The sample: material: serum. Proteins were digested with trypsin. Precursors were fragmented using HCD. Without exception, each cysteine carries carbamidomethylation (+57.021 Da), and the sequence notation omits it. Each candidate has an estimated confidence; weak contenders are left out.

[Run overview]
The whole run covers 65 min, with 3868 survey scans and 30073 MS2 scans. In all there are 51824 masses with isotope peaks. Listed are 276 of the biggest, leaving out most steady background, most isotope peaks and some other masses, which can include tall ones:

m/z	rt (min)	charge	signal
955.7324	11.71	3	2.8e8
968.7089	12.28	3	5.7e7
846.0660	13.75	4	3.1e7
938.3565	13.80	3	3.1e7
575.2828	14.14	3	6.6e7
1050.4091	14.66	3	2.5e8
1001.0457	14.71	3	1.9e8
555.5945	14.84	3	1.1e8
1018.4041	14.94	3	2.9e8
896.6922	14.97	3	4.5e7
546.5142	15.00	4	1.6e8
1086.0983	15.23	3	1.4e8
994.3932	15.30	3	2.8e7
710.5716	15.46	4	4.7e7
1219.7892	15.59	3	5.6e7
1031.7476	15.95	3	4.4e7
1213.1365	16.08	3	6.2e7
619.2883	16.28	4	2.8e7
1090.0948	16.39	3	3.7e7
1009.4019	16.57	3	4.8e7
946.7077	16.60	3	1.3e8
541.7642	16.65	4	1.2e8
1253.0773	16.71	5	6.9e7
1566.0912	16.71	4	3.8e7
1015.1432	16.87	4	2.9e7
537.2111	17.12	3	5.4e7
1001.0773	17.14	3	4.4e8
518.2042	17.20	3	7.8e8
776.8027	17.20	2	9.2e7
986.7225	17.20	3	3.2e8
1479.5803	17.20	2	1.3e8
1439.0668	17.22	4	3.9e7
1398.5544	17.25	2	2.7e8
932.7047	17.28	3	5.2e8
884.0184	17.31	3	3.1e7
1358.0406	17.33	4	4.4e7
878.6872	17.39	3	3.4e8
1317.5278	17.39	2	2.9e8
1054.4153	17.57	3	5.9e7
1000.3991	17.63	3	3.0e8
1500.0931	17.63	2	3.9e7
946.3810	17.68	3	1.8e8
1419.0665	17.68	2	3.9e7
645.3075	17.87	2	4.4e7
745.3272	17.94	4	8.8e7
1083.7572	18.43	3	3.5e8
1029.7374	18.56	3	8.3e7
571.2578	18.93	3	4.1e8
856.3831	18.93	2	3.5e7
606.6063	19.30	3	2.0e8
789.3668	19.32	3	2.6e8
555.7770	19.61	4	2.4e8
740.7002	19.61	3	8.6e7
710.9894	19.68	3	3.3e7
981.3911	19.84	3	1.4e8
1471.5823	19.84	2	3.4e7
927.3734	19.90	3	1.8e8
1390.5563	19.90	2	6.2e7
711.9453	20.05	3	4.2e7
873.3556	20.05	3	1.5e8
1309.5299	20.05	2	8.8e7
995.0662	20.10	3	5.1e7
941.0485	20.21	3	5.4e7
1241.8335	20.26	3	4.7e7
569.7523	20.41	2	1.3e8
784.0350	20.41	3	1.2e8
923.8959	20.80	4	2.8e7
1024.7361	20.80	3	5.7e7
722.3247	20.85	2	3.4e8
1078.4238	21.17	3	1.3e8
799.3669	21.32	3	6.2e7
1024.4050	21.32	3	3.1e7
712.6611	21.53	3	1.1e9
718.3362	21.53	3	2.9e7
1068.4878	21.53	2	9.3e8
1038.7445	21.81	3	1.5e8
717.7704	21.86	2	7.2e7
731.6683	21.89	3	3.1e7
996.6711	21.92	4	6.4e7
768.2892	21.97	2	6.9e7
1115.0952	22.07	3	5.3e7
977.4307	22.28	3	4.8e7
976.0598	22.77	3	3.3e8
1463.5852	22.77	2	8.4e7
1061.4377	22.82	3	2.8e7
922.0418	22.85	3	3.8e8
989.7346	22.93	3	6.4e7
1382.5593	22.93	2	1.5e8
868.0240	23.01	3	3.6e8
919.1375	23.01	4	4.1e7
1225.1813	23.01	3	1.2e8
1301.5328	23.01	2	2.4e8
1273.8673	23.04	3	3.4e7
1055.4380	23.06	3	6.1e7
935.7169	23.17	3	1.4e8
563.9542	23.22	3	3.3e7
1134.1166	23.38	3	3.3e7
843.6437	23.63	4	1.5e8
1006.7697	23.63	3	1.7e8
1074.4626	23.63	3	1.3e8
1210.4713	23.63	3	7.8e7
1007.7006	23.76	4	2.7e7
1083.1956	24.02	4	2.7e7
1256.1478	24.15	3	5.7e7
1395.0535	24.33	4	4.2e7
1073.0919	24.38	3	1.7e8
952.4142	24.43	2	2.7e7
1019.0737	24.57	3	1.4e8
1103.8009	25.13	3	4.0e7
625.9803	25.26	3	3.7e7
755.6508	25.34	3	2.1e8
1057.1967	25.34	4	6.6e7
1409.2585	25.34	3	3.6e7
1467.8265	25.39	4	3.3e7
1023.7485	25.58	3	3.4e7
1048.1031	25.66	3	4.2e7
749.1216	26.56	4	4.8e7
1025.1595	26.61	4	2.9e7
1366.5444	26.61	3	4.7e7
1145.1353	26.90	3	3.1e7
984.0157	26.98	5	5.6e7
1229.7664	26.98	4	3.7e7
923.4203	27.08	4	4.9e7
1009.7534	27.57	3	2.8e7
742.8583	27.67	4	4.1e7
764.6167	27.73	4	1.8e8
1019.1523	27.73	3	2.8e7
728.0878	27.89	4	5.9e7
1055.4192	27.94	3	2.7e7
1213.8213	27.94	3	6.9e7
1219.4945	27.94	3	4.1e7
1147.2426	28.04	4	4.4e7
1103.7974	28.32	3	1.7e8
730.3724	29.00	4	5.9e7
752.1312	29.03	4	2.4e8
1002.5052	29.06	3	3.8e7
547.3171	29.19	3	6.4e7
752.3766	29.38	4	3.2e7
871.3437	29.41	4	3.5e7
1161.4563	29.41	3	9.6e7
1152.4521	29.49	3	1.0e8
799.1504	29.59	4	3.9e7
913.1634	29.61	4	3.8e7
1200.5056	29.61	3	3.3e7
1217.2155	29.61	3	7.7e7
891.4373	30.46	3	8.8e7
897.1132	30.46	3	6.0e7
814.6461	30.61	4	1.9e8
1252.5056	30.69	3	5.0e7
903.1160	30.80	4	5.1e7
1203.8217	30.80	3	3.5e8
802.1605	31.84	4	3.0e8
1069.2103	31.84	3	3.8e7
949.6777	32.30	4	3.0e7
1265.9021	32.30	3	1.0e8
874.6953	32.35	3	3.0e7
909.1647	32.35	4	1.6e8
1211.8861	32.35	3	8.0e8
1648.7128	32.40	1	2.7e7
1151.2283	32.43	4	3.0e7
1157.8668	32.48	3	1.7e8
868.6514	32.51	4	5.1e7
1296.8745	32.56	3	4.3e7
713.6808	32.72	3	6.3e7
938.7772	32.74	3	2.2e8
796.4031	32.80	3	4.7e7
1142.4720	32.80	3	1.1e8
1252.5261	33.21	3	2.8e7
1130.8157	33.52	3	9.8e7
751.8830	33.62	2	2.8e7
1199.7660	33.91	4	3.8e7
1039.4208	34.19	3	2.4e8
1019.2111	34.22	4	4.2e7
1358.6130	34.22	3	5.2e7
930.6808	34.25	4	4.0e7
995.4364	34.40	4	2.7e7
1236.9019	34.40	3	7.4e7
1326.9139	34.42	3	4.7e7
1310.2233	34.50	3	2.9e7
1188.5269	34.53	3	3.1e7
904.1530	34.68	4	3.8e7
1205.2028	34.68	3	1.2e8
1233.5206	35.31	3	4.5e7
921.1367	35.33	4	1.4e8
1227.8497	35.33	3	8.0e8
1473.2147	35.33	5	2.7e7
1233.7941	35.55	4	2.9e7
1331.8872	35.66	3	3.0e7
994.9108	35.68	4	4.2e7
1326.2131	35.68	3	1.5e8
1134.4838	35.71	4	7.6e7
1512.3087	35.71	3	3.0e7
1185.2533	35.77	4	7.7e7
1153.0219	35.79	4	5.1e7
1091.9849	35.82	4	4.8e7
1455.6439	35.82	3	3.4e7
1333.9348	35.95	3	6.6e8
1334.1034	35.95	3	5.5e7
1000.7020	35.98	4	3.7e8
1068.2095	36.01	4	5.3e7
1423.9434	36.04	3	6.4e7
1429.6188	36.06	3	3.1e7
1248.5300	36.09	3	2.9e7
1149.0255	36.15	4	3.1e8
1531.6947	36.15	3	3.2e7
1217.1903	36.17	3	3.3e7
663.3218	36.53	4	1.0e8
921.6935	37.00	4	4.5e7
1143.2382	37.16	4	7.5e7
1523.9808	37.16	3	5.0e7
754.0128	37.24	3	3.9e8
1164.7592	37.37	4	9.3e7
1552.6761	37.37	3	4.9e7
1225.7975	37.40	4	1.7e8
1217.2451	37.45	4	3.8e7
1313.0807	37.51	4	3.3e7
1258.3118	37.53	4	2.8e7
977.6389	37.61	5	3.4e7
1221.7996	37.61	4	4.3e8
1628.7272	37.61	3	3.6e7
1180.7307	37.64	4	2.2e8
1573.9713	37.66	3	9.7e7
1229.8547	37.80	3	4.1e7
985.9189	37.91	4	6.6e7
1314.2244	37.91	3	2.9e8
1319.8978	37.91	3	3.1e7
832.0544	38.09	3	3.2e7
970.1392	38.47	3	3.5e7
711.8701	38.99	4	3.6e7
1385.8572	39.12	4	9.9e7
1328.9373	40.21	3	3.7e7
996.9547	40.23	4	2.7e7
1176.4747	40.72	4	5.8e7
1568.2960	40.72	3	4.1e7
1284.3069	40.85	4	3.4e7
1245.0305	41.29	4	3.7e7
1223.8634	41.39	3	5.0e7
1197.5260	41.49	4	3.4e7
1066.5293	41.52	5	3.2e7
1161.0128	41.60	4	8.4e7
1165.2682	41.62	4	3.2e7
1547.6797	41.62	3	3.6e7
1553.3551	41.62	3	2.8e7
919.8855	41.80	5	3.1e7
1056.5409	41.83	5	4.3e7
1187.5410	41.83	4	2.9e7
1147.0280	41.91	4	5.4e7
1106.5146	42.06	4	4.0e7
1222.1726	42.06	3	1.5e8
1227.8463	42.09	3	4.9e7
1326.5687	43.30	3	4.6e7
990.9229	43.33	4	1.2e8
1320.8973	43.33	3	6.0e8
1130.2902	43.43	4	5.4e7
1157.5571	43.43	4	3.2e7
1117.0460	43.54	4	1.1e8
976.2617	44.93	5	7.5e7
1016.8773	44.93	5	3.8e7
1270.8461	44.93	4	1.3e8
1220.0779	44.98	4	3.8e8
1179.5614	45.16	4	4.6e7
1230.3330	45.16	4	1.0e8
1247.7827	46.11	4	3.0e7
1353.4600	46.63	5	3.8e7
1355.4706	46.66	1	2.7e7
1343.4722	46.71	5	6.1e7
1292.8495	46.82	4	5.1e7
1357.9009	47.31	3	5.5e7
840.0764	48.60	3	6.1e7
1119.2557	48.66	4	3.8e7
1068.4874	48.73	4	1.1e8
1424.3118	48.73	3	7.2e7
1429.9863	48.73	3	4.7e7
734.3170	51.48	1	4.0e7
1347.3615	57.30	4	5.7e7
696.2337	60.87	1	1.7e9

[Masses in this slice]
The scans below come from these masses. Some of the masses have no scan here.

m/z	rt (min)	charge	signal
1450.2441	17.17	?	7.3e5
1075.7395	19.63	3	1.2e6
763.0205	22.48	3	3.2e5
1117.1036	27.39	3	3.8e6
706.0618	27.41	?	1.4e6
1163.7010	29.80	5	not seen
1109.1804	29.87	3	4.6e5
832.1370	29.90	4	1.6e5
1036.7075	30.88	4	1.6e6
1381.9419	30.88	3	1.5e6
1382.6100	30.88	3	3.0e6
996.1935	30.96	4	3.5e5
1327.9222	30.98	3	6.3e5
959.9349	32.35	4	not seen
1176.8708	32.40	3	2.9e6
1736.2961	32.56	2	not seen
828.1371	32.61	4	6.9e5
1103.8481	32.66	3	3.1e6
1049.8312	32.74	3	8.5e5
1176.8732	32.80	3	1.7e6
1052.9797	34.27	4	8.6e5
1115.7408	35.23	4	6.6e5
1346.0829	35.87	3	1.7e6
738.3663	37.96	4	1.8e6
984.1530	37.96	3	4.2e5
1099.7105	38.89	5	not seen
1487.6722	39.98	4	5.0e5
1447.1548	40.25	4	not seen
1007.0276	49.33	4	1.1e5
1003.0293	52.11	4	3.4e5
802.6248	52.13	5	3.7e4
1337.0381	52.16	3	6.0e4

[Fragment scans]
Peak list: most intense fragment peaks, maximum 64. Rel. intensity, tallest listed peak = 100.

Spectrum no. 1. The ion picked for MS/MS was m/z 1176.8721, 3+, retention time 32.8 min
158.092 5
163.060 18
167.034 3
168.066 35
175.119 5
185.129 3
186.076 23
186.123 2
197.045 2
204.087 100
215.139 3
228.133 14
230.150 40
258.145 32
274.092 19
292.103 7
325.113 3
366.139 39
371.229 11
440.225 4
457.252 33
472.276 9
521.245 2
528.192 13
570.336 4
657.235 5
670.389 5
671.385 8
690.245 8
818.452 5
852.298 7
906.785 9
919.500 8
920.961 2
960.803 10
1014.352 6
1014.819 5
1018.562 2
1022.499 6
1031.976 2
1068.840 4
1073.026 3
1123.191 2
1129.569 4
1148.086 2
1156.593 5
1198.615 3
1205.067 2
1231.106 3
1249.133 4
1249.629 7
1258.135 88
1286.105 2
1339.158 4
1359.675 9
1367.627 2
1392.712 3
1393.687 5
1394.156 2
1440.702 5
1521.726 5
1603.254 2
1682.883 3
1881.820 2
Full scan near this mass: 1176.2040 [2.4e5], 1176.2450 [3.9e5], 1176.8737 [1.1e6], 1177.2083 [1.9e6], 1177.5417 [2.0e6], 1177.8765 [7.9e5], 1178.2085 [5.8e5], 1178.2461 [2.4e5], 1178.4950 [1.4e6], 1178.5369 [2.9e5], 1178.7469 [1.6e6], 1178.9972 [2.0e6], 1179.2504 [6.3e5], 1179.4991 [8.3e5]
Assigned peaks: no assignments
Top hit: unidentified

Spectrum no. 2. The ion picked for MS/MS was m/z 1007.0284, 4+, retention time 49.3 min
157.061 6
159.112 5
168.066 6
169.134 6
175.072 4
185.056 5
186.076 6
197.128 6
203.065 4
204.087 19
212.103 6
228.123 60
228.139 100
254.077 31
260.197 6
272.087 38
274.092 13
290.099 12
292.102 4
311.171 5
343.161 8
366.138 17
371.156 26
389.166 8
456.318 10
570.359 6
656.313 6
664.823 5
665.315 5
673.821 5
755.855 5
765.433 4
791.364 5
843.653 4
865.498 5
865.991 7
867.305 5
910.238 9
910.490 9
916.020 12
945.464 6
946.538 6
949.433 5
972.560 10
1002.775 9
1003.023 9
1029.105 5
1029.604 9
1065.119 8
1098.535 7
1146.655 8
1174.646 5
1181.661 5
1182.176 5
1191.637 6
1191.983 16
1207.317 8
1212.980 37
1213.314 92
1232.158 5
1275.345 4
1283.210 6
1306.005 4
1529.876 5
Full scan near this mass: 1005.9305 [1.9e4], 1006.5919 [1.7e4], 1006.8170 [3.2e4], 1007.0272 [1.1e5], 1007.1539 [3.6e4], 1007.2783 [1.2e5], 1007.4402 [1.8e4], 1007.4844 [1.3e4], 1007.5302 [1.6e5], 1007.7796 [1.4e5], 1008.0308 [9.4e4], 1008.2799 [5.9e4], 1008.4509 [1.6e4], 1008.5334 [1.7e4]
Assigned peaks:
* 260.197 = y2 +IK
* 456.318 = y4 +PV
* 570.359 = y5 +N
* 946.538 = y8 +NYV
* 1174.646 = y10 +DI
* 1529.876 = y13 +NLK
* 765.433 = y13²⁺
* 865.498 = y15²⁺ +SL
* 916.020 = y16²⁺ +T
* 972.560 = y17²⁺ +L
* 1029.105 = y18²⁺ +L
* 1181.661 = y21²⁺ +AYA
* 1212.980 = y33³⁺
* 203.065 = b2 +DS
* 290.099 = b3 +S
* 389.166 = b4 +V
* 949.433 = b18²⁺
* 185.056 = b2-H2O
* 272.087 = b3-H2O
* 371.156 = b4-H2O
* 175.072 = a2
* 1002.775 = precursor-NH3⁴⁺
* 311.171 = int. VPN
* 343.161 = int. DIN
* 1003.023 = precursor-NH3⁴⁺+i
* 1029.604 = y18²⁺+i
* 1213.314 = y33³⁺+i
Top hit: DSSVPNTGTARM(ox)VETTAYALLTSLNLKDINYVNPVIK (highly likely, 90%)

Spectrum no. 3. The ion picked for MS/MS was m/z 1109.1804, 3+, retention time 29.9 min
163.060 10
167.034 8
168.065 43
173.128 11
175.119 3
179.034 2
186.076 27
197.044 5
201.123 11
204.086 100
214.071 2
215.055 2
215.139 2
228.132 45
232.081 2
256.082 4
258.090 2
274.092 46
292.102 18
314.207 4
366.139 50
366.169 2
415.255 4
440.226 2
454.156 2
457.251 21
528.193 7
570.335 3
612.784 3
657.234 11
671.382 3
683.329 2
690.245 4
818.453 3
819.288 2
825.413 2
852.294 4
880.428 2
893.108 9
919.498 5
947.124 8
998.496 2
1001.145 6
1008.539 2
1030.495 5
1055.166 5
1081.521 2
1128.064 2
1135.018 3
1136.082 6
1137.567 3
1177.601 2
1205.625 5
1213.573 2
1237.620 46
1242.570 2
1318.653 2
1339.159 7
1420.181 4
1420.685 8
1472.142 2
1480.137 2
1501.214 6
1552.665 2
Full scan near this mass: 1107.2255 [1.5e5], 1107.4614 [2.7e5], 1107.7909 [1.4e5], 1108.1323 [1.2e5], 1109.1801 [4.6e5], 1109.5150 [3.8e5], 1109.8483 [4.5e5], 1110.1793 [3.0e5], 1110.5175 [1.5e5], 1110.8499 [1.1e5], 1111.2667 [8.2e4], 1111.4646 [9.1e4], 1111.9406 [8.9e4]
Assigned peaks:
* 175.119 = y1 +R
* 457.251 = y4 +PAN
* 570.335 = y5 +I
* 671.382 = y6 +T
* 818.453 = y7 +F
* 919.498 = y8 +T
* 880.428 = y16²⁺
* 201.123 = b2 +TV
* 314.207 = b3 +L
* 415.255 = b4 +T
* 440.226 = y4-NH3
* 1318.653 = y12-H2O
* 173.128 = a2
* 168.065 = HexNAc-2H2O
* 186.076 = HexNAc-H2O
* 204.086 = HexNAc
* 366.139 = HexHexNAc
* 528.193 = Hex2HexNAc
* 825.413 = Y1³⁺
* 893.108 = Y2³⁺
* 947.124 = Y3³⁺
* 1001.145 = Y4³⁺
* 1055.166 = Y5³⁺
* 1136.082 = Y0²⁺
* 1237.620 = Y1²⁺
* 1339.159 = Y2²⁺
* 1420.181 = Y3²⁺
* 1501.214 = Y4²⁺
* 215.139 = int. LT
* 1420.685 = Y3²⁺+i
Top hit: TVLTPATNHM(ox)GNVTFTIPANR with an N-glycan of about 1054 Da, composition not settled (highly likely, 90%)

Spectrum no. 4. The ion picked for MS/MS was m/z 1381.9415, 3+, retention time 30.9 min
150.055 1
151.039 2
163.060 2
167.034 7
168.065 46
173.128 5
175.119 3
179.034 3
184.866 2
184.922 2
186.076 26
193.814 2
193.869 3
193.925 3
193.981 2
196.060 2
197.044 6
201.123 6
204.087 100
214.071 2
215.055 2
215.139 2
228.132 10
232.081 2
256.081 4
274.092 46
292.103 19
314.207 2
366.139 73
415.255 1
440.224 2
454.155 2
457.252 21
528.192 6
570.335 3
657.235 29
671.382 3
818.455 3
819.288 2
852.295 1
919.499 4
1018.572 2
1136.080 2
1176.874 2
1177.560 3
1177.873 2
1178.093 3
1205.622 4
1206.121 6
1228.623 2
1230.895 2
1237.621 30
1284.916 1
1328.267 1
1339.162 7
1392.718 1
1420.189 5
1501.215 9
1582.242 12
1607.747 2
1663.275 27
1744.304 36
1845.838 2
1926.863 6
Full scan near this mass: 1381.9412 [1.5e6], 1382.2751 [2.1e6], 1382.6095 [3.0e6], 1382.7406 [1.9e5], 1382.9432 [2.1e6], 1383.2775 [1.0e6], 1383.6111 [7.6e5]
Assigned peaks:
* 175.119 = y1 +R
* 457.252 = y4 +PAN
* 570.335 = y5 +I
* 671.382 = y6 +T
* 818.455 = y7 +F
* 919.499 = y8 +T
* 1018.572 = y9 +V
* 201.123 = b2 +TV
* 314.207 = b3 +L
* 415.255 = b4 +T
* 440.224 = y4-NH3
* 173.128 = a2
* 168.065 = HexNAc-2H2O
* 186.076 = HexNAc-H2O
* 204.087 = HexNAc
* 274.092 = NeuAc-H2O
* 292.103 = NeuAc
* 366.139 = HexHexNAc
* 528.192 = Hex2HexNAc
* 657.235 = HexHexNAcNeuAc
* 1136.080 = Y0²⁺
* 1237.621 = Y1²⁺
* 1339.162 = Y2²⁺
* 1420.189 = Y3²⁺
* 1501.215 = Y4²⁺
* 1582.242 = Y5²⁺
* 215.139 = int. LT
Top hit: TVLTPATNHM(ox)GN(HexNAc3Hex6NeuAc1)VTFTIPANR (highly likely, 90%)

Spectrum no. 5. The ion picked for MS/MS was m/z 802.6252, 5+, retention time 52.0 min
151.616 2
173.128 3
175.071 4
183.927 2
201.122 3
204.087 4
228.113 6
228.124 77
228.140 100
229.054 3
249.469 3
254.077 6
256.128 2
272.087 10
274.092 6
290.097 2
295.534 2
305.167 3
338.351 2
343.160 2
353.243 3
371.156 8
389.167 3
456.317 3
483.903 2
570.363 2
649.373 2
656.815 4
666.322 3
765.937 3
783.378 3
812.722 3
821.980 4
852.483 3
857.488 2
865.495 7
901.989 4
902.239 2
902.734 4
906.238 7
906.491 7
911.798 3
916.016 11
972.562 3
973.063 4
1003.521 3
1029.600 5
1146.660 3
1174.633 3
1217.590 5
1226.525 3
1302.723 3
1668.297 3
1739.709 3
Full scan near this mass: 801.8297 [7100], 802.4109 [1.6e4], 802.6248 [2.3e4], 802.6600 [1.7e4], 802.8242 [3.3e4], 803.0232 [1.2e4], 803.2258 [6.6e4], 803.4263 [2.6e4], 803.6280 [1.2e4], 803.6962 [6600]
Against scan 2, the neutral mass is about 15.99 Da lighter. Recurring here: that scan's b3, b4, y4, y5, y10, y15²⁺, y16²⁺ and y17²⁺.
Assigned peaks:
* 456.317 = y4
* 570.363 = y5 +N
* 1174.633 = y10
* 1302.723 = y11 +K
* 821.980 = y14²⁺ +LNL
* 865.495 = y15²⁺ +S
* 916.016 = y16²⁺ +T
* 972.562 = y17²⁺ +L
* 290.097 = b3 +DSS
* 389.167 = b4 +V
* 272.087 = b3-H2O
* 371.156 = b4-H2O
* 175.071 = a2
* 973.063 = y17²⁺+i
Top hit: DSSVPNTGTARMVETTAYALLTSLNLKDINYVNPVIK (highly likely, 90%)

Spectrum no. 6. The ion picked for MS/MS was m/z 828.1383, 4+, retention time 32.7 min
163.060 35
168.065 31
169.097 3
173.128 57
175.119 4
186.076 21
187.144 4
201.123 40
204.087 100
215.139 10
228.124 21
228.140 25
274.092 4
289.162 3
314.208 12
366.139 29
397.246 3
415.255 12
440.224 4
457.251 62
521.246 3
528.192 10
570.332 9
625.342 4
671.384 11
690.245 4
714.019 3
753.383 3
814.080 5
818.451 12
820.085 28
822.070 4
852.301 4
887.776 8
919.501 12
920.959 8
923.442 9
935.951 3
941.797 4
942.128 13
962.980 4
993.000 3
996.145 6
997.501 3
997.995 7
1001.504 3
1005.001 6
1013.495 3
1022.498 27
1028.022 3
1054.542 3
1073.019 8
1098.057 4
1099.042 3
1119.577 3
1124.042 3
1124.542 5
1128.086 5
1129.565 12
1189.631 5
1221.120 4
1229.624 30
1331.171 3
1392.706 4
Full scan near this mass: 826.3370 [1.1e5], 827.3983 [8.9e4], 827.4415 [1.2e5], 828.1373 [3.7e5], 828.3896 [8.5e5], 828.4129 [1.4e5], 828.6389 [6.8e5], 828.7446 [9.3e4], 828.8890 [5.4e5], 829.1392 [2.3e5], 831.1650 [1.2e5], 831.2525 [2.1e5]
Assigned peaks:
* 175.119 = y1 +R
* 289.162 = y2 +N
* 457.251 = y4 +PA
* 570.332 = y5 +I
* 671.384 = y6 +T
* 818.451 = y7 +F
* 919.501 = y8 +T
* 1189.631 = y11 +GNV
* 920.959 = y17²⁺
* 1028.022 = y19²⁺ +LT
* 201.123 = b2 +TV
* 314.208 = b3 +L
* 415.255 = b4 +T
* 440.224 = y4-NH3
* 397.246 = b4-H2O
* 173.128 = a2
* 168.065 = HexNAc-2H2O
* 186.076 = HexNAc-H2O
* 204.087 = HexNAc
* 366.139 = HexHexNAc
* 528.192 = Hex2HexNAc
* 820.085 = Y1³⁺
* 887.776 = Y2³⁺
* 941.797 = Y3³⁺
* 1128.086 = Y0²⁺
* 1229.624 = Y1²⁺
* 1331.171 = Y2²⁺
* 169.097 = int. PA
* 187.144 = int. LT-CO
* 215.139 = int. LT
* 521.246 = int. PATNH
Top hit: TVLTPATNHMGN(HexNAc2Hex4)VTFTIPANR (highly likely, 90%)

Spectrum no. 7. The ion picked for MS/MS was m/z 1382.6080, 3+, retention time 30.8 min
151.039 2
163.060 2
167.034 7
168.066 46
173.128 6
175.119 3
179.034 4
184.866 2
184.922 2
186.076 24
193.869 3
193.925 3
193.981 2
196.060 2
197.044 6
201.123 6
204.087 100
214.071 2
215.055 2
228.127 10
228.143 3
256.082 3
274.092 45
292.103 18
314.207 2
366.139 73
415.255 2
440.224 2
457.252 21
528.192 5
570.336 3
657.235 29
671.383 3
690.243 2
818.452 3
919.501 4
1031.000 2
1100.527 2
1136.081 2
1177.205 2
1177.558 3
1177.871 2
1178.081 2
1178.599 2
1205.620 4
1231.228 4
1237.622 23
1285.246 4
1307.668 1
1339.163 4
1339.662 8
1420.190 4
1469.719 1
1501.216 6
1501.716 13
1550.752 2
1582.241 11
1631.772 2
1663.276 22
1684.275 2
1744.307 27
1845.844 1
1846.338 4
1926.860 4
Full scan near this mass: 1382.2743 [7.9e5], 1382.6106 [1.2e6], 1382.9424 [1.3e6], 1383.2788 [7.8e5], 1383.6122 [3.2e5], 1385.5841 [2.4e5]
Assigned peaks:
* 175.119 = y1 +R
* 457.252 = y4 +PAN
* 570.336 = y5 +I
* 671.383 = y6 +T
* 818.452 = y7 +F
* 919.501 = y8 +T
* 201.123 = b2 +TV
* 314.207 = b3 +L
* 415.255 = b4 +T
* 440.224 = y4-NH3
* 173.128 = a2
* 168.066 = HexNAc-2H2O
* 186.076 = HexNAc-H2O
* 204.087 = HexNAc
* 274.092 = NeuAc-H2O
* 292.103 = NeuAc
* 366.139 = HexHexNAc
* 528.192 = Hex2HexNAc
* 657.235 = HexHexNAcNeuAc
* 1136.081 = Y0²⁺
* 1237.622 = Y1²⁺
* 1339.163 = Y2²⁺
* 1420.190 = Y3²⁺
* 1501.216 = Y4²⁺
* 1582.241 = Y5²⁺
* 1339.662 = Y2²⁺+i
* 1501.716 = Y4²⁺+i
Top hit: TVLTPATNHM(ox)GN(HexNAc3Hex6NeuAc1)VTFTIPANR picked at isotope +2 (highly likely, 90%)

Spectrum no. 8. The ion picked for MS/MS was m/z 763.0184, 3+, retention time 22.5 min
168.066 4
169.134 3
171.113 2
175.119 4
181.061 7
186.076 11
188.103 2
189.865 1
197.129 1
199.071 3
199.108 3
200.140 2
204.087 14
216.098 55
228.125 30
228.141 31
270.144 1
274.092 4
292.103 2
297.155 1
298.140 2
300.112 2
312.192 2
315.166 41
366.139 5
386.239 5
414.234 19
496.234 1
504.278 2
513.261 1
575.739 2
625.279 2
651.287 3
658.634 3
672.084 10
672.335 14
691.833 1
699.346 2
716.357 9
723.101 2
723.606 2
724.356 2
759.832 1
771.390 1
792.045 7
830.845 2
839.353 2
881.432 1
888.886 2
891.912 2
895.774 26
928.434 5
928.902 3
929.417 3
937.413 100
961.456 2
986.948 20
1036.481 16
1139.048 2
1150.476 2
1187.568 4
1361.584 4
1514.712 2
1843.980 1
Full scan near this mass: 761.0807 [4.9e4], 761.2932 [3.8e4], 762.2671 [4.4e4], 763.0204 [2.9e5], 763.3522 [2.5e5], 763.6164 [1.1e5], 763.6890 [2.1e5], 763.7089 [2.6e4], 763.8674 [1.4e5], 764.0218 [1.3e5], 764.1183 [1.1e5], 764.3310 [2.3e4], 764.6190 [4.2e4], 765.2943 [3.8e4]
Assigned peaks:
* 175.119 = y1 +R
* 651.287 = y6
* 1150.476 = y10
* 575.739 = y10²⁺
* 839.353 = y14²⁺
* 888.886 = y15²⁺ +V
* 937.413 = y16²⁺ +P
* 986.948 = y17²⁺ +V
* 1036.481 = y18²⁺ +V
* 216.098 = b2 +SQ
* 315.166 = b3 +V
* 414.234 = b4 +V
* 830.845 = y14-NH3²⁺
* 928.902 = y16-NH3²⁺
* 199.071 = b2-NH3
* 297.155 = b3-H2O
* 298.140 = b3-NH3
* 188.103 = a2
* 386.239 = a4
* 169.134 = int. VP-CO
* 197.129 = int. VP
* 513.261 = int. PVCR
* 724.356 = int. PVCRPN
Top hit: SQVVPVCRPNPCQNGATCSR (highly likely, 90%)

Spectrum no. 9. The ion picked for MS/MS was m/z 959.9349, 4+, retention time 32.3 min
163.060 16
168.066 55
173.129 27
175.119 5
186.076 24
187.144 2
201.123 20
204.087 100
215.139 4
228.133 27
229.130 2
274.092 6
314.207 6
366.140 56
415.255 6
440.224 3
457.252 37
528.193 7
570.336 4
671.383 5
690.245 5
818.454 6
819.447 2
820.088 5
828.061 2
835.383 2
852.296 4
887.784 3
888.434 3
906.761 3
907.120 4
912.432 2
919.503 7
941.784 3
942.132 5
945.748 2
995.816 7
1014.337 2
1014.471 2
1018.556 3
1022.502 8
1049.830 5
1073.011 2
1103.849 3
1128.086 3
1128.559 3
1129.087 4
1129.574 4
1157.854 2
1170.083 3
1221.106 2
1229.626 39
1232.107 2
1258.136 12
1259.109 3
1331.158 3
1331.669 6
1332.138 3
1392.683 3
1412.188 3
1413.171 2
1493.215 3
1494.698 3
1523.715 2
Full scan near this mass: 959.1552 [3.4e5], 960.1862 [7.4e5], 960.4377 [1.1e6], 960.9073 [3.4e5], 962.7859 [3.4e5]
Assigned peaks:
* 175.119 = y1 +R
* 457.252 = y4 +PAN
* 229.130 = y4²⁺
* 570.336 = y5 +I
* 671.383 = y6 +T
* 818.454 = y7 +F
* 919.503 = y8 +T
* 201.123 = b2 +TV
* 314.207 = b3 +L
* 415.255 = b4 +T
* 440.224 = y4-NH3
* 173.129 = a2
* 168.066 = HexNAc-2H2O
* 186.076 = HexNAc-H2O
* 204.087 = HexNAc
* 366.140 = HexHexNAc
* 528.193 = Hex2HexNAc
* 820.088 = Y1³⁺
* 887.784 = Y2³⁺
* 995.816 = Y4³⁺
* 1049.830 = Y5³⁺
* 1128.086 = Y0²⁺
* 1229.626 = Y1²⁺
* 1331.158 = Y2²⁺
* 1412.188 = Y3²⁺
* 1493.215 = Y4²⁺
* 187.144 = int. LT-CO
* 215.139 = int. LT
* 1331.669 = Y2²⁺+i
Top hit: TVLTPATNHMGNVTFTIPANR plus an N-glycan near 1582 Da; its composition is open (highly likely, 90%)

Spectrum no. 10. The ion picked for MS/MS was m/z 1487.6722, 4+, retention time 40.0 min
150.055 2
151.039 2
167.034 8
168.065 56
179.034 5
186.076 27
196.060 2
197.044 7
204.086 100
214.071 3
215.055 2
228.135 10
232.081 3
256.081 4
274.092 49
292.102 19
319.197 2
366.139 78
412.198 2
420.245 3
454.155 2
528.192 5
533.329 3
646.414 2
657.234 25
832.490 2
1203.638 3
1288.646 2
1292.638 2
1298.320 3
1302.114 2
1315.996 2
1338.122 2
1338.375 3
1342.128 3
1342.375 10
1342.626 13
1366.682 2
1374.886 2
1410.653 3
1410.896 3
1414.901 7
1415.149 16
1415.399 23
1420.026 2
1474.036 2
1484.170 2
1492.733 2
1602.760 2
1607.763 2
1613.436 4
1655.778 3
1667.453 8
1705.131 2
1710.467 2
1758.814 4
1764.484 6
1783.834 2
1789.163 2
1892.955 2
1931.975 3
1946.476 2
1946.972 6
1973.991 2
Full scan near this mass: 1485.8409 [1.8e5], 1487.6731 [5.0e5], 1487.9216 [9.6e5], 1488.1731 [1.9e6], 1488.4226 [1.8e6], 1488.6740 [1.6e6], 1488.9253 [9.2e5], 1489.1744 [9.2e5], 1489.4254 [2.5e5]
Assigned peaks: no assignments
Top hit: not identified

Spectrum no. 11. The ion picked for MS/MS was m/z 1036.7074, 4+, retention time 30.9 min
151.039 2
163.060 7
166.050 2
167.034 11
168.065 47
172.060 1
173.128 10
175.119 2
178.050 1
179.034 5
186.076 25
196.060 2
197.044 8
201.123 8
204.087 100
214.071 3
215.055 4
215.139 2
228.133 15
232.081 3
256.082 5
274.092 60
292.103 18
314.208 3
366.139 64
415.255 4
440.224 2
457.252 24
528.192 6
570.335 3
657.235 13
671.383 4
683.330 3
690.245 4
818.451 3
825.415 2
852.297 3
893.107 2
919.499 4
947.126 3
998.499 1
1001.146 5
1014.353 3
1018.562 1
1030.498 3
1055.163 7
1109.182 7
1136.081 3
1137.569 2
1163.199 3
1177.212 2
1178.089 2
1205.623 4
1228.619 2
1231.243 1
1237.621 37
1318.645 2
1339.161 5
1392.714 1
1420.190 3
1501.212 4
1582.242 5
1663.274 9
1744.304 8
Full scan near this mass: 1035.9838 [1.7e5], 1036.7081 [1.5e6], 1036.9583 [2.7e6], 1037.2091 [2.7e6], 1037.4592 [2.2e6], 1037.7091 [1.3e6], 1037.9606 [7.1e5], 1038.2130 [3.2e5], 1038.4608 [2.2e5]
Assigned peaks:
* 175.119 = y1 +R
* 457.252 = y4 +PAN
* 570.335 = y5 +I
* 671.383 = y6 +T
* 818.451 = y7 +F
* 919.499 = y8 +T
* 1018.562 = y9 +V
* 201.123 = b2 +TV
* 314.208 = b3 +L
* 415.255 = b4 +T
* 440.224 = y4-NH3
* 1318.645 = y12-H2O
* 173.128 = a2
* 168.065 = HexNAc-2H2O
* 186.076 = HexNAc-H2O
* 204.087 = HexNAc
* 274.092 = NeuAc-H2O
* 292.103 = NeuAc
* 366.139 = HexHexNAc
* 528.192 = Hex2HexNAc
* 657.235 = HexHexNAcNeuAc
* 825.415 = Y1³⁺
* 893.107 = Y2³⁺
* 947.126 = Y3³⁺
* 1001.146 = Y4³⁺
* 1055.163 = Y5³⁺
* 1136.081 = Y0²⁺
* 1237.621 = Y1²⁺
* 1339.161 = Y2²⁺
* 1420.190 = Y3²⁺
* 1501.212 = Y4²⁺
* 1582.242 = Y5²⁺
* 215.139 = int. LT
Top hit: TVLTPATNHM(ox)GN(HexNAc3Hex6NeuAc1)VTFTIPANR (highly likely, 90%)

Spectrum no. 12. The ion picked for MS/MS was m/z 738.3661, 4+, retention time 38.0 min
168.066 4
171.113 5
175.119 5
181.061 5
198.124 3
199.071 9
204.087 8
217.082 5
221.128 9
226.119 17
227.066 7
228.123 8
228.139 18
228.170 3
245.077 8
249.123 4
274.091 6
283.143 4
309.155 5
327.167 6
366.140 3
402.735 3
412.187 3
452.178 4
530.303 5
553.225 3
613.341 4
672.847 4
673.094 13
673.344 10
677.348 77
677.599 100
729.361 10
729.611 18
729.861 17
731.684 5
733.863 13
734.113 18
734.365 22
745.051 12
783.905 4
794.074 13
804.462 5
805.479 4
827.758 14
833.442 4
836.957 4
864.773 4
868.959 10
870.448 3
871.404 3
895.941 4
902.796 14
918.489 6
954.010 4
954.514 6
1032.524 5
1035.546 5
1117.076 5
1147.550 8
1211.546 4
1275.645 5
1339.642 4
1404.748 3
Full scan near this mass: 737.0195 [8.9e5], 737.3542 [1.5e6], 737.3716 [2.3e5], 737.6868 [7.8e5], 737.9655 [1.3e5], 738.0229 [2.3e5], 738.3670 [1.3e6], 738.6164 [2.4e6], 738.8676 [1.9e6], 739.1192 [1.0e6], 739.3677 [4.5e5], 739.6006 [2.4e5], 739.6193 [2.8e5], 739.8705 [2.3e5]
Assigned peaks:
* 175.119 = y1 +R
* 530.303 = y4 +NQL
* 1211.546 = y10
* 1339.642 = y11 +K
* 734.365 = y12²⁺ +K
* 783.905 = y13²⁺ +V
* 833.442 = y14²⁺ +V
* 868.959 = y15²⁺ +A
* 918.489 = y16²⁺ +V
* 954.010 = y17²⁺ +A
* 1035.546 = y18²⁺ +Y
* 1117.076 = y19²⁺ +Y
* 745.051 = y19³⁺
* 794.074 = y20³⁺ +F
* 827.758 = y21³⁺ +T
* 902.796 = y23³⁺ +PQ
* 677.348 = y23⁴⁺
* 245.077 = b2 +ED
* 870.448 = b15²⁺
* 613.341 = y5-CH4SO
* 1032.524 = y9-CH4SO
* 1147.550 = y10-CH4SO
* 1275.645 = y11-CH4SO
* 836.957 = y15-CH4SO²⁺
* 227.066 = b2-H2O
* 452.178 = b4-H2O
* 553.225 = b5-H2O
* 217.082 = a2
* 733.863 = precursor-H2O⁴⁺
* 734.113 = precursor-NH3⁴⁺
* 171.113 = int. AV
* 198.124 = int. PQ-CO
* 221.128 = int. TF-CO
* 226.119 = int. PQ
* 228.170 = int. VK
* 249.123 = int. TF
* 309.155 = int. PQT-H2O
* 327.167 = int. PQT
* 412.187 = int. TFY
* 677.599 = y23⁴⁺+i
* 954.514 = y17²⁺+i
Top hit: EDPQTFYYAVAVVKKDSGFQM(ox)NQLR (almost certain, 99%)

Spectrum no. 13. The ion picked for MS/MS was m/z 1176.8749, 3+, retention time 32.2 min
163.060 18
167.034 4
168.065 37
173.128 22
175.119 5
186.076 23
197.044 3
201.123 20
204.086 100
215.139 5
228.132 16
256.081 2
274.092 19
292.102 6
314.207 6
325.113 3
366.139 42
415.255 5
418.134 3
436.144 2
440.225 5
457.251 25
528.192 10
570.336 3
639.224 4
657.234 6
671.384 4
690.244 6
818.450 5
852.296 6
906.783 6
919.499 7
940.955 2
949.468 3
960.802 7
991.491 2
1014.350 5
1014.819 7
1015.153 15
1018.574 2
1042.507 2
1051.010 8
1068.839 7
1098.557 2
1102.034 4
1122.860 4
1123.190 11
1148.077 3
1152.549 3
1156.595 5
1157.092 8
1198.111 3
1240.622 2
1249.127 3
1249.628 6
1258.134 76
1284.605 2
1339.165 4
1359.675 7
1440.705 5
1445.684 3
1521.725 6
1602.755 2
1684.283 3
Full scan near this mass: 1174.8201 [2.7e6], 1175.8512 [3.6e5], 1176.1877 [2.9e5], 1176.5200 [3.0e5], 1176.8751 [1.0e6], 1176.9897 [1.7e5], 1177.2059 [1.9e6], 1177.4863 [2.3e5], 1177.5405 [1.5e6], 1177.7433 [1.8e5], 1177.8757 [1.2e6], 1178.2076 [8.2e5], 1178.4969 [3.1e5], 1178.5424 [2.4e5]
Assigned peaks: no assignments
Top hit: not identified

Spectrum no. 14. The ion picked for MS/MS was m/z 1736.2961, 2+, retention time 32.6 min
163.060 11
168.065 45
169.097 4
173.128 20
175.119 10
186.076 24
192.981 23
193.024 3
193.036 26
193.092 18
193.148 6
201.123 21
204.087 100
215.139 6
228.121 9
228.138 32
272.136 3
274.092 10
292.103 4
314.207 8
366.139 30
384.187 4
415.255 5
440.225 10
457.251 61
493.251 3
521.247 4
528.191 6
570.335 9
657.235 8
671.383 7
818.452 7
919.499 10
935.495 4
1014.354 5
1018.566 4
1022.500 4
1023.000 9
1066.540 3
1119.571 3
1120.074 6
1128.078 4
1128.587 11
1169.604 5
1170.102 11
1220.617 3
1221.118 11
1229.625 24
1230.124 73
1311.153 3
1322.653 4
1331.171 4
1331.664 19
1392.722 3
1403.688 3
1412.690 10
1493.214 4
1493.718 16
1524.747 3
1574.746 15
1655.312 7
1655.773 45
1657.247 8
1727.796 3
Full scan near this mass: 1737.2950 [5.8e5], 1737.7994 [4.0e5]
Assigned peaks:
* 175.119 = y1 +R
* 457.251 = y4 +PAN
* 570.335 = y5 +I
* 671.383 = y6 +T
* 818.452 = y7 +F
* 919.499 = y8 +T
* 1018.566 = y9 +V
* 201.123 = b2 +TV
* 314.207 = b3 +L
* 415.255 = b4 +T
* 935.495 = b9
* 1066.540 = b10 +M
* 272.136 = y2-NH3
* 440.225 = y4-NH3
* 173.128 = a2
* 168.065 = HexNAc-2H2O
* 186.076 = HexNAc-H2O
* 204.087 = HexNAc
* 366.139 = HexHexNAc
* 528.191 = Hex2HexNAc
* 1128.078 = Y0²⁺
* 1229.625 = Y1²⁺
* 1331.171 = Y2²⁺
* 1493.214 = Y4²⁺
* 169.097 = int. PA
* 215.139 = int. LT
* 384.187 = int. PATN
* 521.247 = int. PATNH
* 1128.587 = Y0²⁺+i
Top hit: TVLTPATNHMGN(HexNAc2Hex5)VTFTIPANR (highly likely, 90%)

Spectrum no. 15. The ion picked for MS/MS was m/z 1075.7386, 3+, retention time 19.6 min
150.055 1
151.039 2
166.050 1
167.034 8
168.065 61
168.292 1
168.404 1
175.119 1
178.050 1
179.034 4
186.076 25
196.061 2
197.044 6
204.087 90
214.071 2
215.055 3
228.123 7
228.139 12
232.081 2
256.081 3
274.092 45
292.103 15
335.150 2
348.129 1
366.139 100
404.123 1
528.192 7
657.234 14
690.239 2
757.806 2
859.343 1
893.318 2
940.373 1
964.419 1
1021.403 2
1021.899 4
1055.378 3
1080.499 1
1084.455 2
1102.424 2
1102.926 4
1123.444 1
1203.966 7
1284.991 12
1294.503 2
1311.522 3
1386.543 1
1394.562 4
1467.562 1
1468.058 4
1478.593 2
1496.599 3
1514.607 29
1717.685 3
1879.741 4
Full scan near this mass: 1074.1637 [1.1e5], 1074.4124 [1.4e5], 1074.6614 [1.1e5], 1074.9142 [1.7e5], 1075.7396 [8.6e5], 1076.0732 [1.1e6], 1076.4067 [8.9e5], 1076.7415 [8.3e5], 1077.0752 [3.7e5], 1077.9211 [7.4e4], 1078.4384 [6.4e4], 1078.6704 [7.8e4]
Assigned peaks:
* 175.119 = y1 +R
* 335.150 = y2 +C
* 168.065 = HexNAc-2H2O
* 186.076 = HexNAc-H2O
* 204.087 = HexNAc
* 274.092 = NeuAc-H2O
* 292.103 = NeuAc
* 366.139 = HexHexNAc
* 528.192 = Hex2HexNAc
* 657.234 = HexHexNAcNeuAc
* 757.806 = Y1²⁺
* 859.343 = Y2²⁺
* 940.373 = Y3²⁺
* 1021.403 = Y4²⁺
* 1102.424 = Y5²⁺
* 1311.522 = Y0
* 1514.607 = Y1
* 1717.685 = Y2
* 1879.741 = Y3
* 1021.899 = Y4²⁺+i
* 1102.926 = Y5²⁺+i
Top hit: EWDN(HexNAc4Hex5NeuAc1)TTTECR (highly likely, 90%)

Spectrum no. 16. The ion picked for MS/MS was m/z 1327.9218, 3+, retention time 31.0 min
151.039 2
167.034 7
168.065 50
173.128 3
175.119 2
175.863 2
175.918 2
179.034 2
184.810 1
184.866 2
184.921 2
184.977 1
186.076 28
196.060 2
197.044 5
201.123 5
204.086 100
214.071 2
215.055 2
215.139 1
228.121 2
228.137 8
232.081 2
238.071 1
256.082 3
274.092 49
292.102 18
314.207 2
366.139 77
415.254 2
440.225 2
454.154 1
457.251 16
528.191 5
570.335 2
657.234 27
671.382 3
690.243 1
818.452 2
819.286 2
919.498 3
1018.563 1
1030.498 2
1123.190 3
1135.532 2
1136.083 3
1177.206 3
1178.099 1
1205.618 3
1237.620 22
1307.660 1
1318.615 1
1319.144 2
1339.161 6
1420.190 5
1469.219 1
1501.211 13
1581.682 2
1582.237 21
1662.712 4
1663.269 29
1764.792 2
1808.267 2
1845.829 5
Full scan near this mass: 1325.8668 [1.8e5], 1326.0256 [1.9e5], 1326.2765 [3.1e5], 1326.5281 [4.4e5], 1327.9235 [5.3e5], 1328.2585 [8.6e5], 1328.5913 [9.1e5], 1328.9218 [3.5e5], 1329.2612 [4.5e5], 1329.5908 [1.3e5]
Assigned peaks:
* 175.119 = y1 +R
* 457.251 = y4 +PAN
* 570.335 = y5 +I
* 671.382 = y6 +T
* 818.452 = y7 +F
* 919.498 = y8 +T
* 1018.563 = y9 +V
* 201.123 = b2 +TV
* 314.207 = b3 +L
* 415.254 = b4 +T
* 440.225 = y4-NH3
* 173.128 = a2
* 168.065 = HexNAc-2H2O
* 186.076 = HexNAc-H2O
* 204.086 = HexNAc
* 274.092 = NeuAc-H2O
* 292.102 = NeuAc
* 366.139 = HexHexNAc
* 528.191 = Hex2HexNAc
* 657.234 = HexHexNAcNeuAc
* 1136.083 = Y0²⁺
* 1237.620 = Y1²⁺
* 1339.161 = Y2²⁺
* 1420.190 = Y3²⁺
* 1501.211 = Y4²⁺
* 1582.237 = Y5²⁺
* 215.139 = int. LT
Top hit: TVLTPATNHM(ox)GN(HexNAc3Hex5NeuAc1)VTFTIPANR (highly likely, 90%)

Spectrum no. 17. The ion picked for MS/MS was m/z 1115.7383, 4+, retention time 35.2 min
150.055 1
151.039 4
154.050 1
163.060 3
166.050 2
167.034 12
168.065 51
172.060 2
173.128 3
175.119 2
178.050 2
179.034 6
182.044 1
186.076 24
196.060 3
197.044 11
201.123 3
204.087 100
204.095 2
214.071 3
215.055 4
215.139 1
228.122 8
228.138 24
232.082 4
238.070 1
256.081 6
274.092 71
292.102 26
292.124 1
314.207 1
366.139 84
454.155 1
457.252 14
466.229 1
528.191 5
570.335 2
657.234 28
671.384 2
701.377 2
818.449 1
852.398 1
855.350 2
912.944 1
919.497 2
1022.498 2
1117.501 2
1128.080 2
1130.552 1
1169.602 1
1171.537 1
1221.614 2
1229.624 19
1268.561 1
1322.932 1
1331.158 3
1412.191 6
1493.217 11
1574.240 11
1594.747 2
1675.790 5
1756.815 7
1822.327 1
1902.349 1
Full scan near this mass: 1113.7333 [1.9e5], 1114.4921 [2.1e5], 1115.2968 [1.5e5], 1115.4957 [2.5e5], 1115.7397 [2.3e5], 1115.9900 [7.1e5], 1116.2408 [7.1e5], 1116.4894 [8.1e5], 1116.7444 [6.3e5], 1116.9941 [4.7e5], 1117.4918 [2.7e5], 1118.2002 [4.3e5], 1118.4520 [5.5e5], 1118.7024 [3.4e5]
Assigned peaks:
* 175.119 = y1 +R
* 457.252 = y4 +PAN
* 570.335 = y5 +I
* 671.384 = y6 +T
* 818.449 = y7 +F
* 919.497 = y8 +T
* 201.123 = b2 +TV
* 314.207 = b3 +L
* 173.128 = a2
* 168.065 = HexNAc-2H2O
* 186.076 = HexNAc-H2O
* 204.087 = HexNAc
* 274.092 = NeuAc-H2O
* 292.102 = NeuAc
* 366.139 = HexHexNAc
* 528.191 = Hex2HexNAc
* 657.234 = HexHexNAcNeuAc
* 1128.080 = Y0²⁺
* 1229.624 = Y1²⁺
* 1331.158 = Y2²⁺
* 1412.191 = Y3²⁺
* 1493.217 = Y4²⁺
* 1574.240 = Y5²⁺
* 215.139 = int. LT
Top hit: TVLTPATNHMGN(HexNAc4Hex5NeuAc2)VTFTIPANR (highly likely, 90%)

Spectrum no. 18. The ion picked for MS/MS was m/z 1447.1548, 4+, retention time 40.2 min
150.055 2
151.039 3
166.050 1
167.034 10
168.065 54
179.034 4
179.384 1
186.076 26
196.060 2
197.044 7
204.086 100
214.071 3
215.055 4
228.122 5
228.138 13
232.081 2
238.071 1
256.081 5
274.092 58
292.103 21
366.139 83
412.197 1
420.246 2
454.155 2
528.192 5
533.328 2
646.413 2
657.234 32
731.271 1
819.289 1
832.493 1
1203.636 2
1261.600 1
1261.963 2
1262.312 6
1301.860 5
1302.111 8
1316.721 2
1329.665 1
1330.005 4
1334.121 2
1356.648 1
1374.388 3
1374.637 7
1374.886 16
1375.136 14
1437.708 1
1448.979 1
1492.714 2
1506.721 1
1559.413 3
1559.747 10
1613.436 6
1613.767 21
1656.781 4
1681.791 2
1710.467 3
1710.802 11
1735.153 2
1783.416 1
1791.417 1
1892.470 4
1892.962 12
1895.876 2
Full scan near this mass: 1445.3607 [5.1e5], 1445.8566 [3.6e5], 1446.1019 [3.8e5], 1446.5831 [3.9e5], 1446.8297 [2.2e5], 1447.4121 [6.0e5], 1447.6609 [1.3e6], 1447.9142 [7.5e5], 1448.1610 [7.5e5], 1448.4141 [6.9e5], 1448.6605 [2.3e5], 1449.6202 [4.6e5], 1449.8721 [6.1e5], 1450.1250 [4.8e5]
Assigned peaks:
* 420.246 = y4
* 533.328 = y5 +L
* 646.413 = y6 +L
* 832.493 = y7 +W
* 1203.636 = y10 +NEQ
* 1316.721 = y11 +I
* 1356.648 = b12
* 168.065 = HexNAc-2H2O
* 186.076 = HexNAc-H2O
* 204.086 = HexNAc
* 274.092 = NeuAc-H2O
* 292.103 = NeuAc
* 366.139 = HexHexNAc
* 528.192 = Hex2HexNAc
* 657.234 = HexHexNAcNeuAc
* 1329.665 = Y2³⁺
* 1437.708 = Y4³⁺
* 1892.470 = Y1²⁺
* 412.197 = int. PWQ
* 1330.005 = Y2³⁺+i
* 1892.962 = Y1²⁺+i
Top hit: GSFPWQAKMVSHHN(HexNAc4Hex5NeuAc2)LTTGATLINEQWLLTTAK (highly likely, 90%)

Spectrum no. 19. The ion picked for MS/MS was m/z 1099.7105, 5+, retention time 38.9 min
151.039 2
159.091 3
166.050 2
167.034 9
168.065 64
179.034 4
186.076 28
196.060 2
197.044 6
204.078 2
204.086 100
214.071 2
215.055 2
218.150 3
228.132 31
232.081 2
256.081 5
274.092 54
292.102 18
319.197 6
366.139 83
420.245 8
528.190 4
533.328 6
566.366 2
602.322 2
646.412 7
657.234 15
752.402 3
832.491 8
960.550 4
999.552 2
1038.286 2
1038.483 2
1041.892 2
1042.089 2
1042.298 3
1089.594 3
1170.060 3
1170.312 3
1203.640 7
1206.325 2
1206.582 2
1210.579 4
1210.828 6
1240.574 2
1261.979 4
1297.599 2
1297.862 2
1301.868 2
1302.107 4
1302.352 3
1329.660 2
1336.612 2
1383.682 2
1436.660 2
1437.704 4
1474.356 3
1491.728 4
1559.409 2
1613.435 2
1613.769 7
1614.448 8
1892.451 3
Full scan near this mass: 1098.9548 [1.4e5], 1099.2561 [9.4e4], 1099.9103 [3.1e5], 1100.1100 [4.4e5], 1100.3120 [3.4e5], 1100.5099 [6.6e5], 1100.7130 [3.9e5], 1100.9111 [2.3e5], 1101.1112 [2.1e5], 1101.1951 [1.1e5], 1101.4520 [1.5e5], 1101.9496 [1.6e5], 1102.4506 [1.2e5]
Assigned peaks:
* 218.150 = y2 +AK
* 319.197 = y3 +T
* 420.245 = y4 +T
* 533.328 = y5 +L
* 646.412 = y6 +L
* 832.491 = y7 +W
* 960.550 = y8 +Q
* 1089.594 = y9 +E
* 1203.640 = y10 +N
* 602.322 = y10²⁺
* 168.065 = HexNAc-2H2O
* 186.076 = HexNAc-H2O
* 204.086 = HexNAc
* 274.092 = NeuAc-H2O
* 292.102 = NeuAc
* 366.139 = HexHexNAc
* 528.190 = Hex2HexNAc
* 657.234 = HexHexNAcNeuAc
* 1261.979 = Y1³⁺
* 1329.660 = Y2³⁺
* 1383.682 = Y3³⁺
* 1437.704 = Y4³⁺
* 1491.728 = Y5³⁺
* 1892.451 = Y1²⁺
* 228.132 = int. NL
* 159.091 = immonium W
Top hit: GSFPWQAKMVSHHN(HexNAc4Hex5NeuAc1)LTTGATLINEQWLLTTAK (highly likely, 90%)

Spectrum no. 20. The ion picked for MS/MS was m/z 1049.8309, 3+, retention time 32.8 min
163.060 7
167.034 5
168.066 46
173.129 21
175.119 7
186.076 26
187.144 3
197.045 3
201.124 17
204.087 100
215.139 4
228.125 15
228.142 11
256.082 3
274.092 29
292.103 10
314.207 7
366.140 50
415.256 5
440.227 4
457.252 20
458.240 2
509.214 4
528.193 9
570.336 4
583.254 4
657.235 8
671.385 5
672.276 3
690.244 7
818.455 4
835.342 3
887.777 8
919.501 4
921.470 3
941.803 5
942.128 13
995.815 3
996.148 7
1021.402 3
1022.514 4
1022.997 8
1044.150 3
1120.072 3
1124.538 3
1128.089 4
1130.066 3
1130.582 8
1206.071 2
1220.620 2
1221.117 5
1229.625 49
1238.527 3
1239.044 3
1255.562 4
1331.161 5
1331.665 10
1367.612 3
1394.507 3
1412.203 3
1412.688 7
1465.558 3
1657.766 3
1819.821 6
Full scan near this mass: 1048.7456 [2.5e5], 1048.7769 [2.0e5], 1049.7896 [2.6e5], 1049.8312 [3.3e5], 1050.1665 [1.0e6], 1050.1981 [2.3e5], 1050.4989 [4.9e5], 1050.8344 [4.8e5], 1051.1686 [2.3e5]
Assigned peaks:
* 175.119 = y1 +R
* 457.252 = y4 +PAN
* 570.336 = y5 +I
* 671.385 = y6 +T
* 818.455 = y7 +F
* 919.501 = y8 +T
* 201.124 = b2 +TV
* 314.207 = b3 +L
* 415.256 = b4 +T
* 440.227 = y4-NH3
* 173.129 = a2
* 168.066 = HexNAc-2H2O
* 186.076 = HexNAc-H2O
* 204.087 = HexNAc
* 366.140 = HexHexNAc
* 528.193 = Hex2HexNAc
* 887.777 = Y2³⁺
* 941.803 = Y3³⁺
* 995.815 = Y4³⁺
* 1128.089 = Y0²⁺
* 1229.625 = Y1²⁺
* 1331.161 = Y2²⁺
* 1412.203 = Y3²⁺
* 187.144 = int. LT-CO
* 215.139 = int. LT
* 996.148 = Y4³⁺+i
* 1331.665 = Y2²⁺+i
Top hit: TVLTPATNHMGNVTFTIPANR, glycosylated (about 892 Da of glycan, composition uncertain) (highly likely, 90%)

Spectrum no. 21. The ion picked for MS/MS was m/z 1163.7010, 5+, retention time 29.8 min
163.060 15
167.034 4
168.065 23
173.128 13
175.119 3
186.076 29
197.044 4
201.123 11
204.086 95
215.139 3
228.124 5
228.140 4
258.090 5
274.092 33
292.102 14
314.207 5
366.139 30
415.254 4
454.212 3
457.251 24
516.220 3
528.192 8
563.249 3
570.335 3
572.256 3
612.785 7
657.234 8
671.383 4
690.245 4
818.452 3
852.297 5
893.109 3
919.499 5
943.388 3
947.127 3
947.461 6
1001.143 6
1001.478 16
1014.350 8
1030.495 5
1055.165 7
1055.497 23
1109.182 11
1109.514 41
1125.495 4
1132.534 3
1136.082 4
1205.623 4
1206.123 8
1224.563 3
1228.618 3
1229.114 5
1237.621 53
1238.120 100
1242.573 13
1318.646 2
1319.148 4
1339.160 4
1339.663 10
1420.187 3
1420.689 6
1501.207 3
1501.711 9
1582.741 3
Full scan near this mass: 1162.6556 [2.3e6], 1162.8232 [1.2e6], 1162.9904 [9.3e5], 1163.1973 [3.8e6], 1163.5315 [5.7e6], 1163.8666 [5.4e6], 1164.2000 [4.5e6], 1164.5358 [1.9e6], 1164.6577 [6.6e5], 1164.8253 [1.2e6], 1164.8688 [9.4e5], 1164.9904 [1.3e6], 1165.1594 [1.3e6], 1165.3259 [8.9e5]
Assigned peaks:
* 175.119 = y1 +R
* 457.251 = y4 +PAN
* 570.335 = y5 +I
* 671.383 = y6 +T
* 818.452 = y7 +F
* 919.499 = y8 +T
* 201.123 = b2 +TV
* 314.207 = b3 +L
* 415.254 = b4 +T
* 1318.646 = y12-H2O
* 173.128 = a2
* 168.065 = HexNAc-2H2O
* 186.076 = HexNAc-H2O
* 204.086 = HexNAc
* 274.092 = NeuAc-H2O
* 292.102 = NeuAc
* 366.139 = HexHexNAc
* 528.192 = Hex2HexNAc
* 657.234 = HexHexNAcNeuAc
* 893.109 = Y2³⁺
* 947.127 = Y3³⁺
* 1001.143 = Y4³⁺
* 1055.165 = Y5³⁺
* 1136.082 = Y0²⁺
* 1237.621 = Y1²⁺
* 1339.160 = Y2²⁺
* 1420.187 = Y3²⁺
* 1501.207 = Y4²⁺
* 215.139 = int. LT
* 947.461 = Y3³⁺+i
* 1001.478 = Y4³⁺+i
* 1055.497 = Y5³⁺+i
* 1238.120 = Y1²⁺+i
* 1339.663 = Y2²⁺+i
* 1420.689 = Y3²⁺+i
* 1501.711 = Y4²⁺+i
Top hit: TVLTPATNHM(ox)GNVTFTIPANR with an N-glycan of about 3543 Da, composition not settled (highly likely, 90%)

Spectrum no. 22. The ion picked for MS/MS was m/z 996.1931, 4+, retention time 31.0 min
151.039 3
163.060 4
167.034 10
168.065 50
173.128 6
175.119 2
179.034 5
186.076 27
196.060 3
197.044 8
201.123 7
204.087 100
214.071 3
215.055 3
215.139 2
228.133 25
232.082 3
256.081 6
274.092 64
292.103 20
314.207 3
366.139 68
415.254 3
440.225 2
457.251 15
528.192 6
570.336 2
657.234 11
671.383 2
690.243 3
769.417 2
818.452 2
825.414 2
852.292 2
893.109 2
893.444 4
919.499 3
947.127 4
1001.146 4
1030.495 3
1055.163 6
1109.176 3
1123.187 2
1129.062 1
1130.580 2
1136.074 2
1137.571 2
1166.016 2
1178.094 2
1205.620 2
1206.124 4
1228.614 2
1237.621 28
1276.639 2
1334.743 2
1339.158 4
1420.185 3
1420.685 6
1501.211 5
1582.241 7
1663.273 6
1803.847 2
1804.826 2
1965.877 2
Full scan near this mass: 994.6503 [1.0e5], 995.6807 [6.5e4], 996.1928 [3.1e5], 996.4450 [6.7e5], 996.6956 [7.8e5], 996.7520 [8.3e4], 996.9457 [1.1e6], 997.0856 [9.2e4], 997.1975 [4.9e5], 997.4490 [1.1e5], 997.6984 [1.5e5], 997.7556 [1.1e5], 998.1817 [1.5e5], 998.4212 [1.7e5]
Assigned peaks:
* 175.119 = y1 +R
* 457.251 = y4 +PAN
* 570.336 = y5 +I
* 671.383 = y6 +T
* 818.452 = y7 +F
* 919.499 = y8 +T
* 201.123 = b2 +TV
* 314.207 = b3 +L
* 415.254 = b4 +T
* 440.225 = y4-NH3
* 173.128 = a2
* 168.065 = HexNAc-2H2O
* 186.076 = HexNAc-H2O
* 204.087 = HexNAc
* 274.092 = NeuAc-H2O
* 292.103 = NeuAc
* 366.139 = HexHexNAc
* 528.192 = Hex2HexNAc
* 657.234 = HexHexNAcNeuAc
* 825.414 = Y1³⁺
* 893.109 = Y2³⁺
* 947.127 = Y3³⁺
* 1001.146 = Y4³⁺
* 1055.163 = Y5³⁺
* 1136.074 = Y0²⁺
* 1237.621 = Y1²⁺
* 1339.158 = Y2²⁺
* 1420.185 = Y3²⁺
* 1501.211 = Y4²⁺
* 1582.241 = Y5²⁺
* 215.139 = int. LT
* 893.444 = Y2³⁺+i
* 1420.685 = Y3²⁺+i
Top hit: TVLTPATNHM(ox)GN(HexNAc3Hex5NeuAc1)VTFTIPANR (highly likely, 90%)

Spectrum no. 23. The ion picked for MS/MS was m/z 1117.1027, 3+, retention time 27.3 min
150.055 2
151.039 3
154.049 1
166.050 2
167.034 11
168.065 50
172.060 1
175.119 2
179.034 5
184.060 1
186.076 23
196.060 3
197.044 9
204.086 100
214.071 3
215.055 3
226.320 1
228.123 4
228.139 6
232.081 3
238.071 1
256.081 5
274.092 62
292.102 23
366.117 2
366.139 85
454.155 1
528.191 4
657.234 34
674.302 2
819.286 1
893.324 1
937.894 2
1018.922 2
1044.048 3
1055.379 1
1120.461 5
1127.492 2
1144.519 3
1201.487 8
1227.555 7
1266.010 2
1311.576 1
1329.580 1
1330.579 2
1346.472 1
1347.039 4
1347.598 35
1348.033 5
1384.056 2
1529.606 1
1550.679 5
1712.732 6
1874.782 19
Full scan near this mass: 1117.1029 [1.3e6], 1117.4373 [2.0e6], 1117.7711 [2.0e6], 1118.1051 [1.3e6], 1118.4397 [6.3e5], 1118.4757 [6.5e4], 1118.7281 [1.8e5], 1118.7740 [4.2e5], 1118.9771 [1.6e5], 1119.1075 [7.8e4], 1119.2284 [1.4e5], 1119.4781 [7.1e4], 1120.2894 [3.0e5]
Assigned peaks: no assignments
Top hit: none found

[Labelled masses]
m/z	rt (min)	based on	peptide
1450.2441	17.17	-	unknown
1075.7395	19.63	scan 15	EWDN(HexNAc4Hex5NeuAc1)TTTECR
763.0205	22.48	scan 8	SQVVPVCRPNPCQNGATCSR
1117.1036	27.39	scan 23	unknown
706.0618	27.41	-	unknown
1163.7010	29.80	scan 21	TVLTPATNHM(ox)GNVTFTIPANR with an N-glycan of about 3543 Da, composition not settled
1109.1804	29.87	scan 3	TVLTPATNHM(ox)GNVTFTIPANR, glycosylated (about 1054 Da of glycan, composition uncertain)
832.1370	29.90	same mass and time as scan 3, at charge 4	TVLTPATNHM(ox)GNVTFTIPANR carrying about 1054 Da of N-glycan of unsettled composition
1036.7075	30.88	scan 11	TVLTPATNHM(ox)GN(HexNAc3Hex6NeuAc1)VTFTIPANR
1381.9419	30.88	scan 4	TVLTPATNHM(ox)GN(HexNAc3Hex6NeuAc1)VTFTIPANR
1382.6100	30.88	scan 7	TVLTPATNHM(ox)GN(HexNAc3Hex6NeuAc1)VTFTIPANR picked at isotope +2
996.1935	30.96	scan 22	TVLTPATNHM(ox)GN(HexNAc3Hex5NeuAc1)VTFTIPANR
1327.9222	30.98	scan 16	TVLTPATNHM(ox)GN(HexNAc3Hex5NeuAc1)VTFTIPANR
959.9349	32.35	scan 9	TVLTPATNHMGNVTFTIPANR plus an N-glycan near 1582 Da; its composition is open
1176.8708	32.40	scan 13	unknown
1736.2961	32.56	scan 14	TVLTPATNHMGN(HexNAc2Hex5)VTFTIPANR
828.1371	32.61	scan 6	TVLTPATNHMGN(HexNAc2Hex4)VTFTIPANR
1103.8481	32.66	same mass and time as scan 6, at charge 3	TVLTPATNHMGN(HexNAc2Hex4)VTFTIPANR
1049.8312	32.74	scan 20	TVLTPATNHMGNVTFTIPANR with an N-glycan of about 892 Da, composition not settled
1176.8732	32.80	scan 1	unknown
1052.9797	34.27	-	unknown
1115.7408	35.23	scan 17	TVLTPATNHMGN(HexNAc4Hex5NeuAc2)VTFTIPANR
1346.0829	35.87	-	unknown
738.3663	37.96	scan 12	EDPQTFYYAVAVVKKDSGFQM(ox)NQLR
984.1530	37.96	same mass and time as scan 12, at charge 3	EDPQTFYYAVAVVKKDSGFQM(ox)NQLR
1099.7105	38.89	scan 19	GSFPWQAKMVSHHN(HexNAc4Hex5NeuAc1)LTTGATLINEQWLLTTAK
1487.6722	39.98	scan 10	unknown
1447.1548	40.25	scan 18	GSFPWQAKMVSHHN(HexNAc4Hex5NeuAc2)LTTGATLINEQWLLTTAK
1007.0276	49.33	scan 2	DSSVPNTGTARM(ox)VETTAYALLTSLNLKDINYVNPVIK
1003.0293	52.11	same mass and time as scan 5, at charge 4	DSSVPNTGTARMVETTAYALLTSLNLKDINYVNPVIK
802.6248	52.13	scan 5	DSSVPNTGTARMVETTAYALLTSLNLKDINYVNPVIK
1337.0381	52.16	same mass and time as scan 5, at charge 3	DSSVPNTGTARMVETTAYALLTSLNLKDINYVNPVIK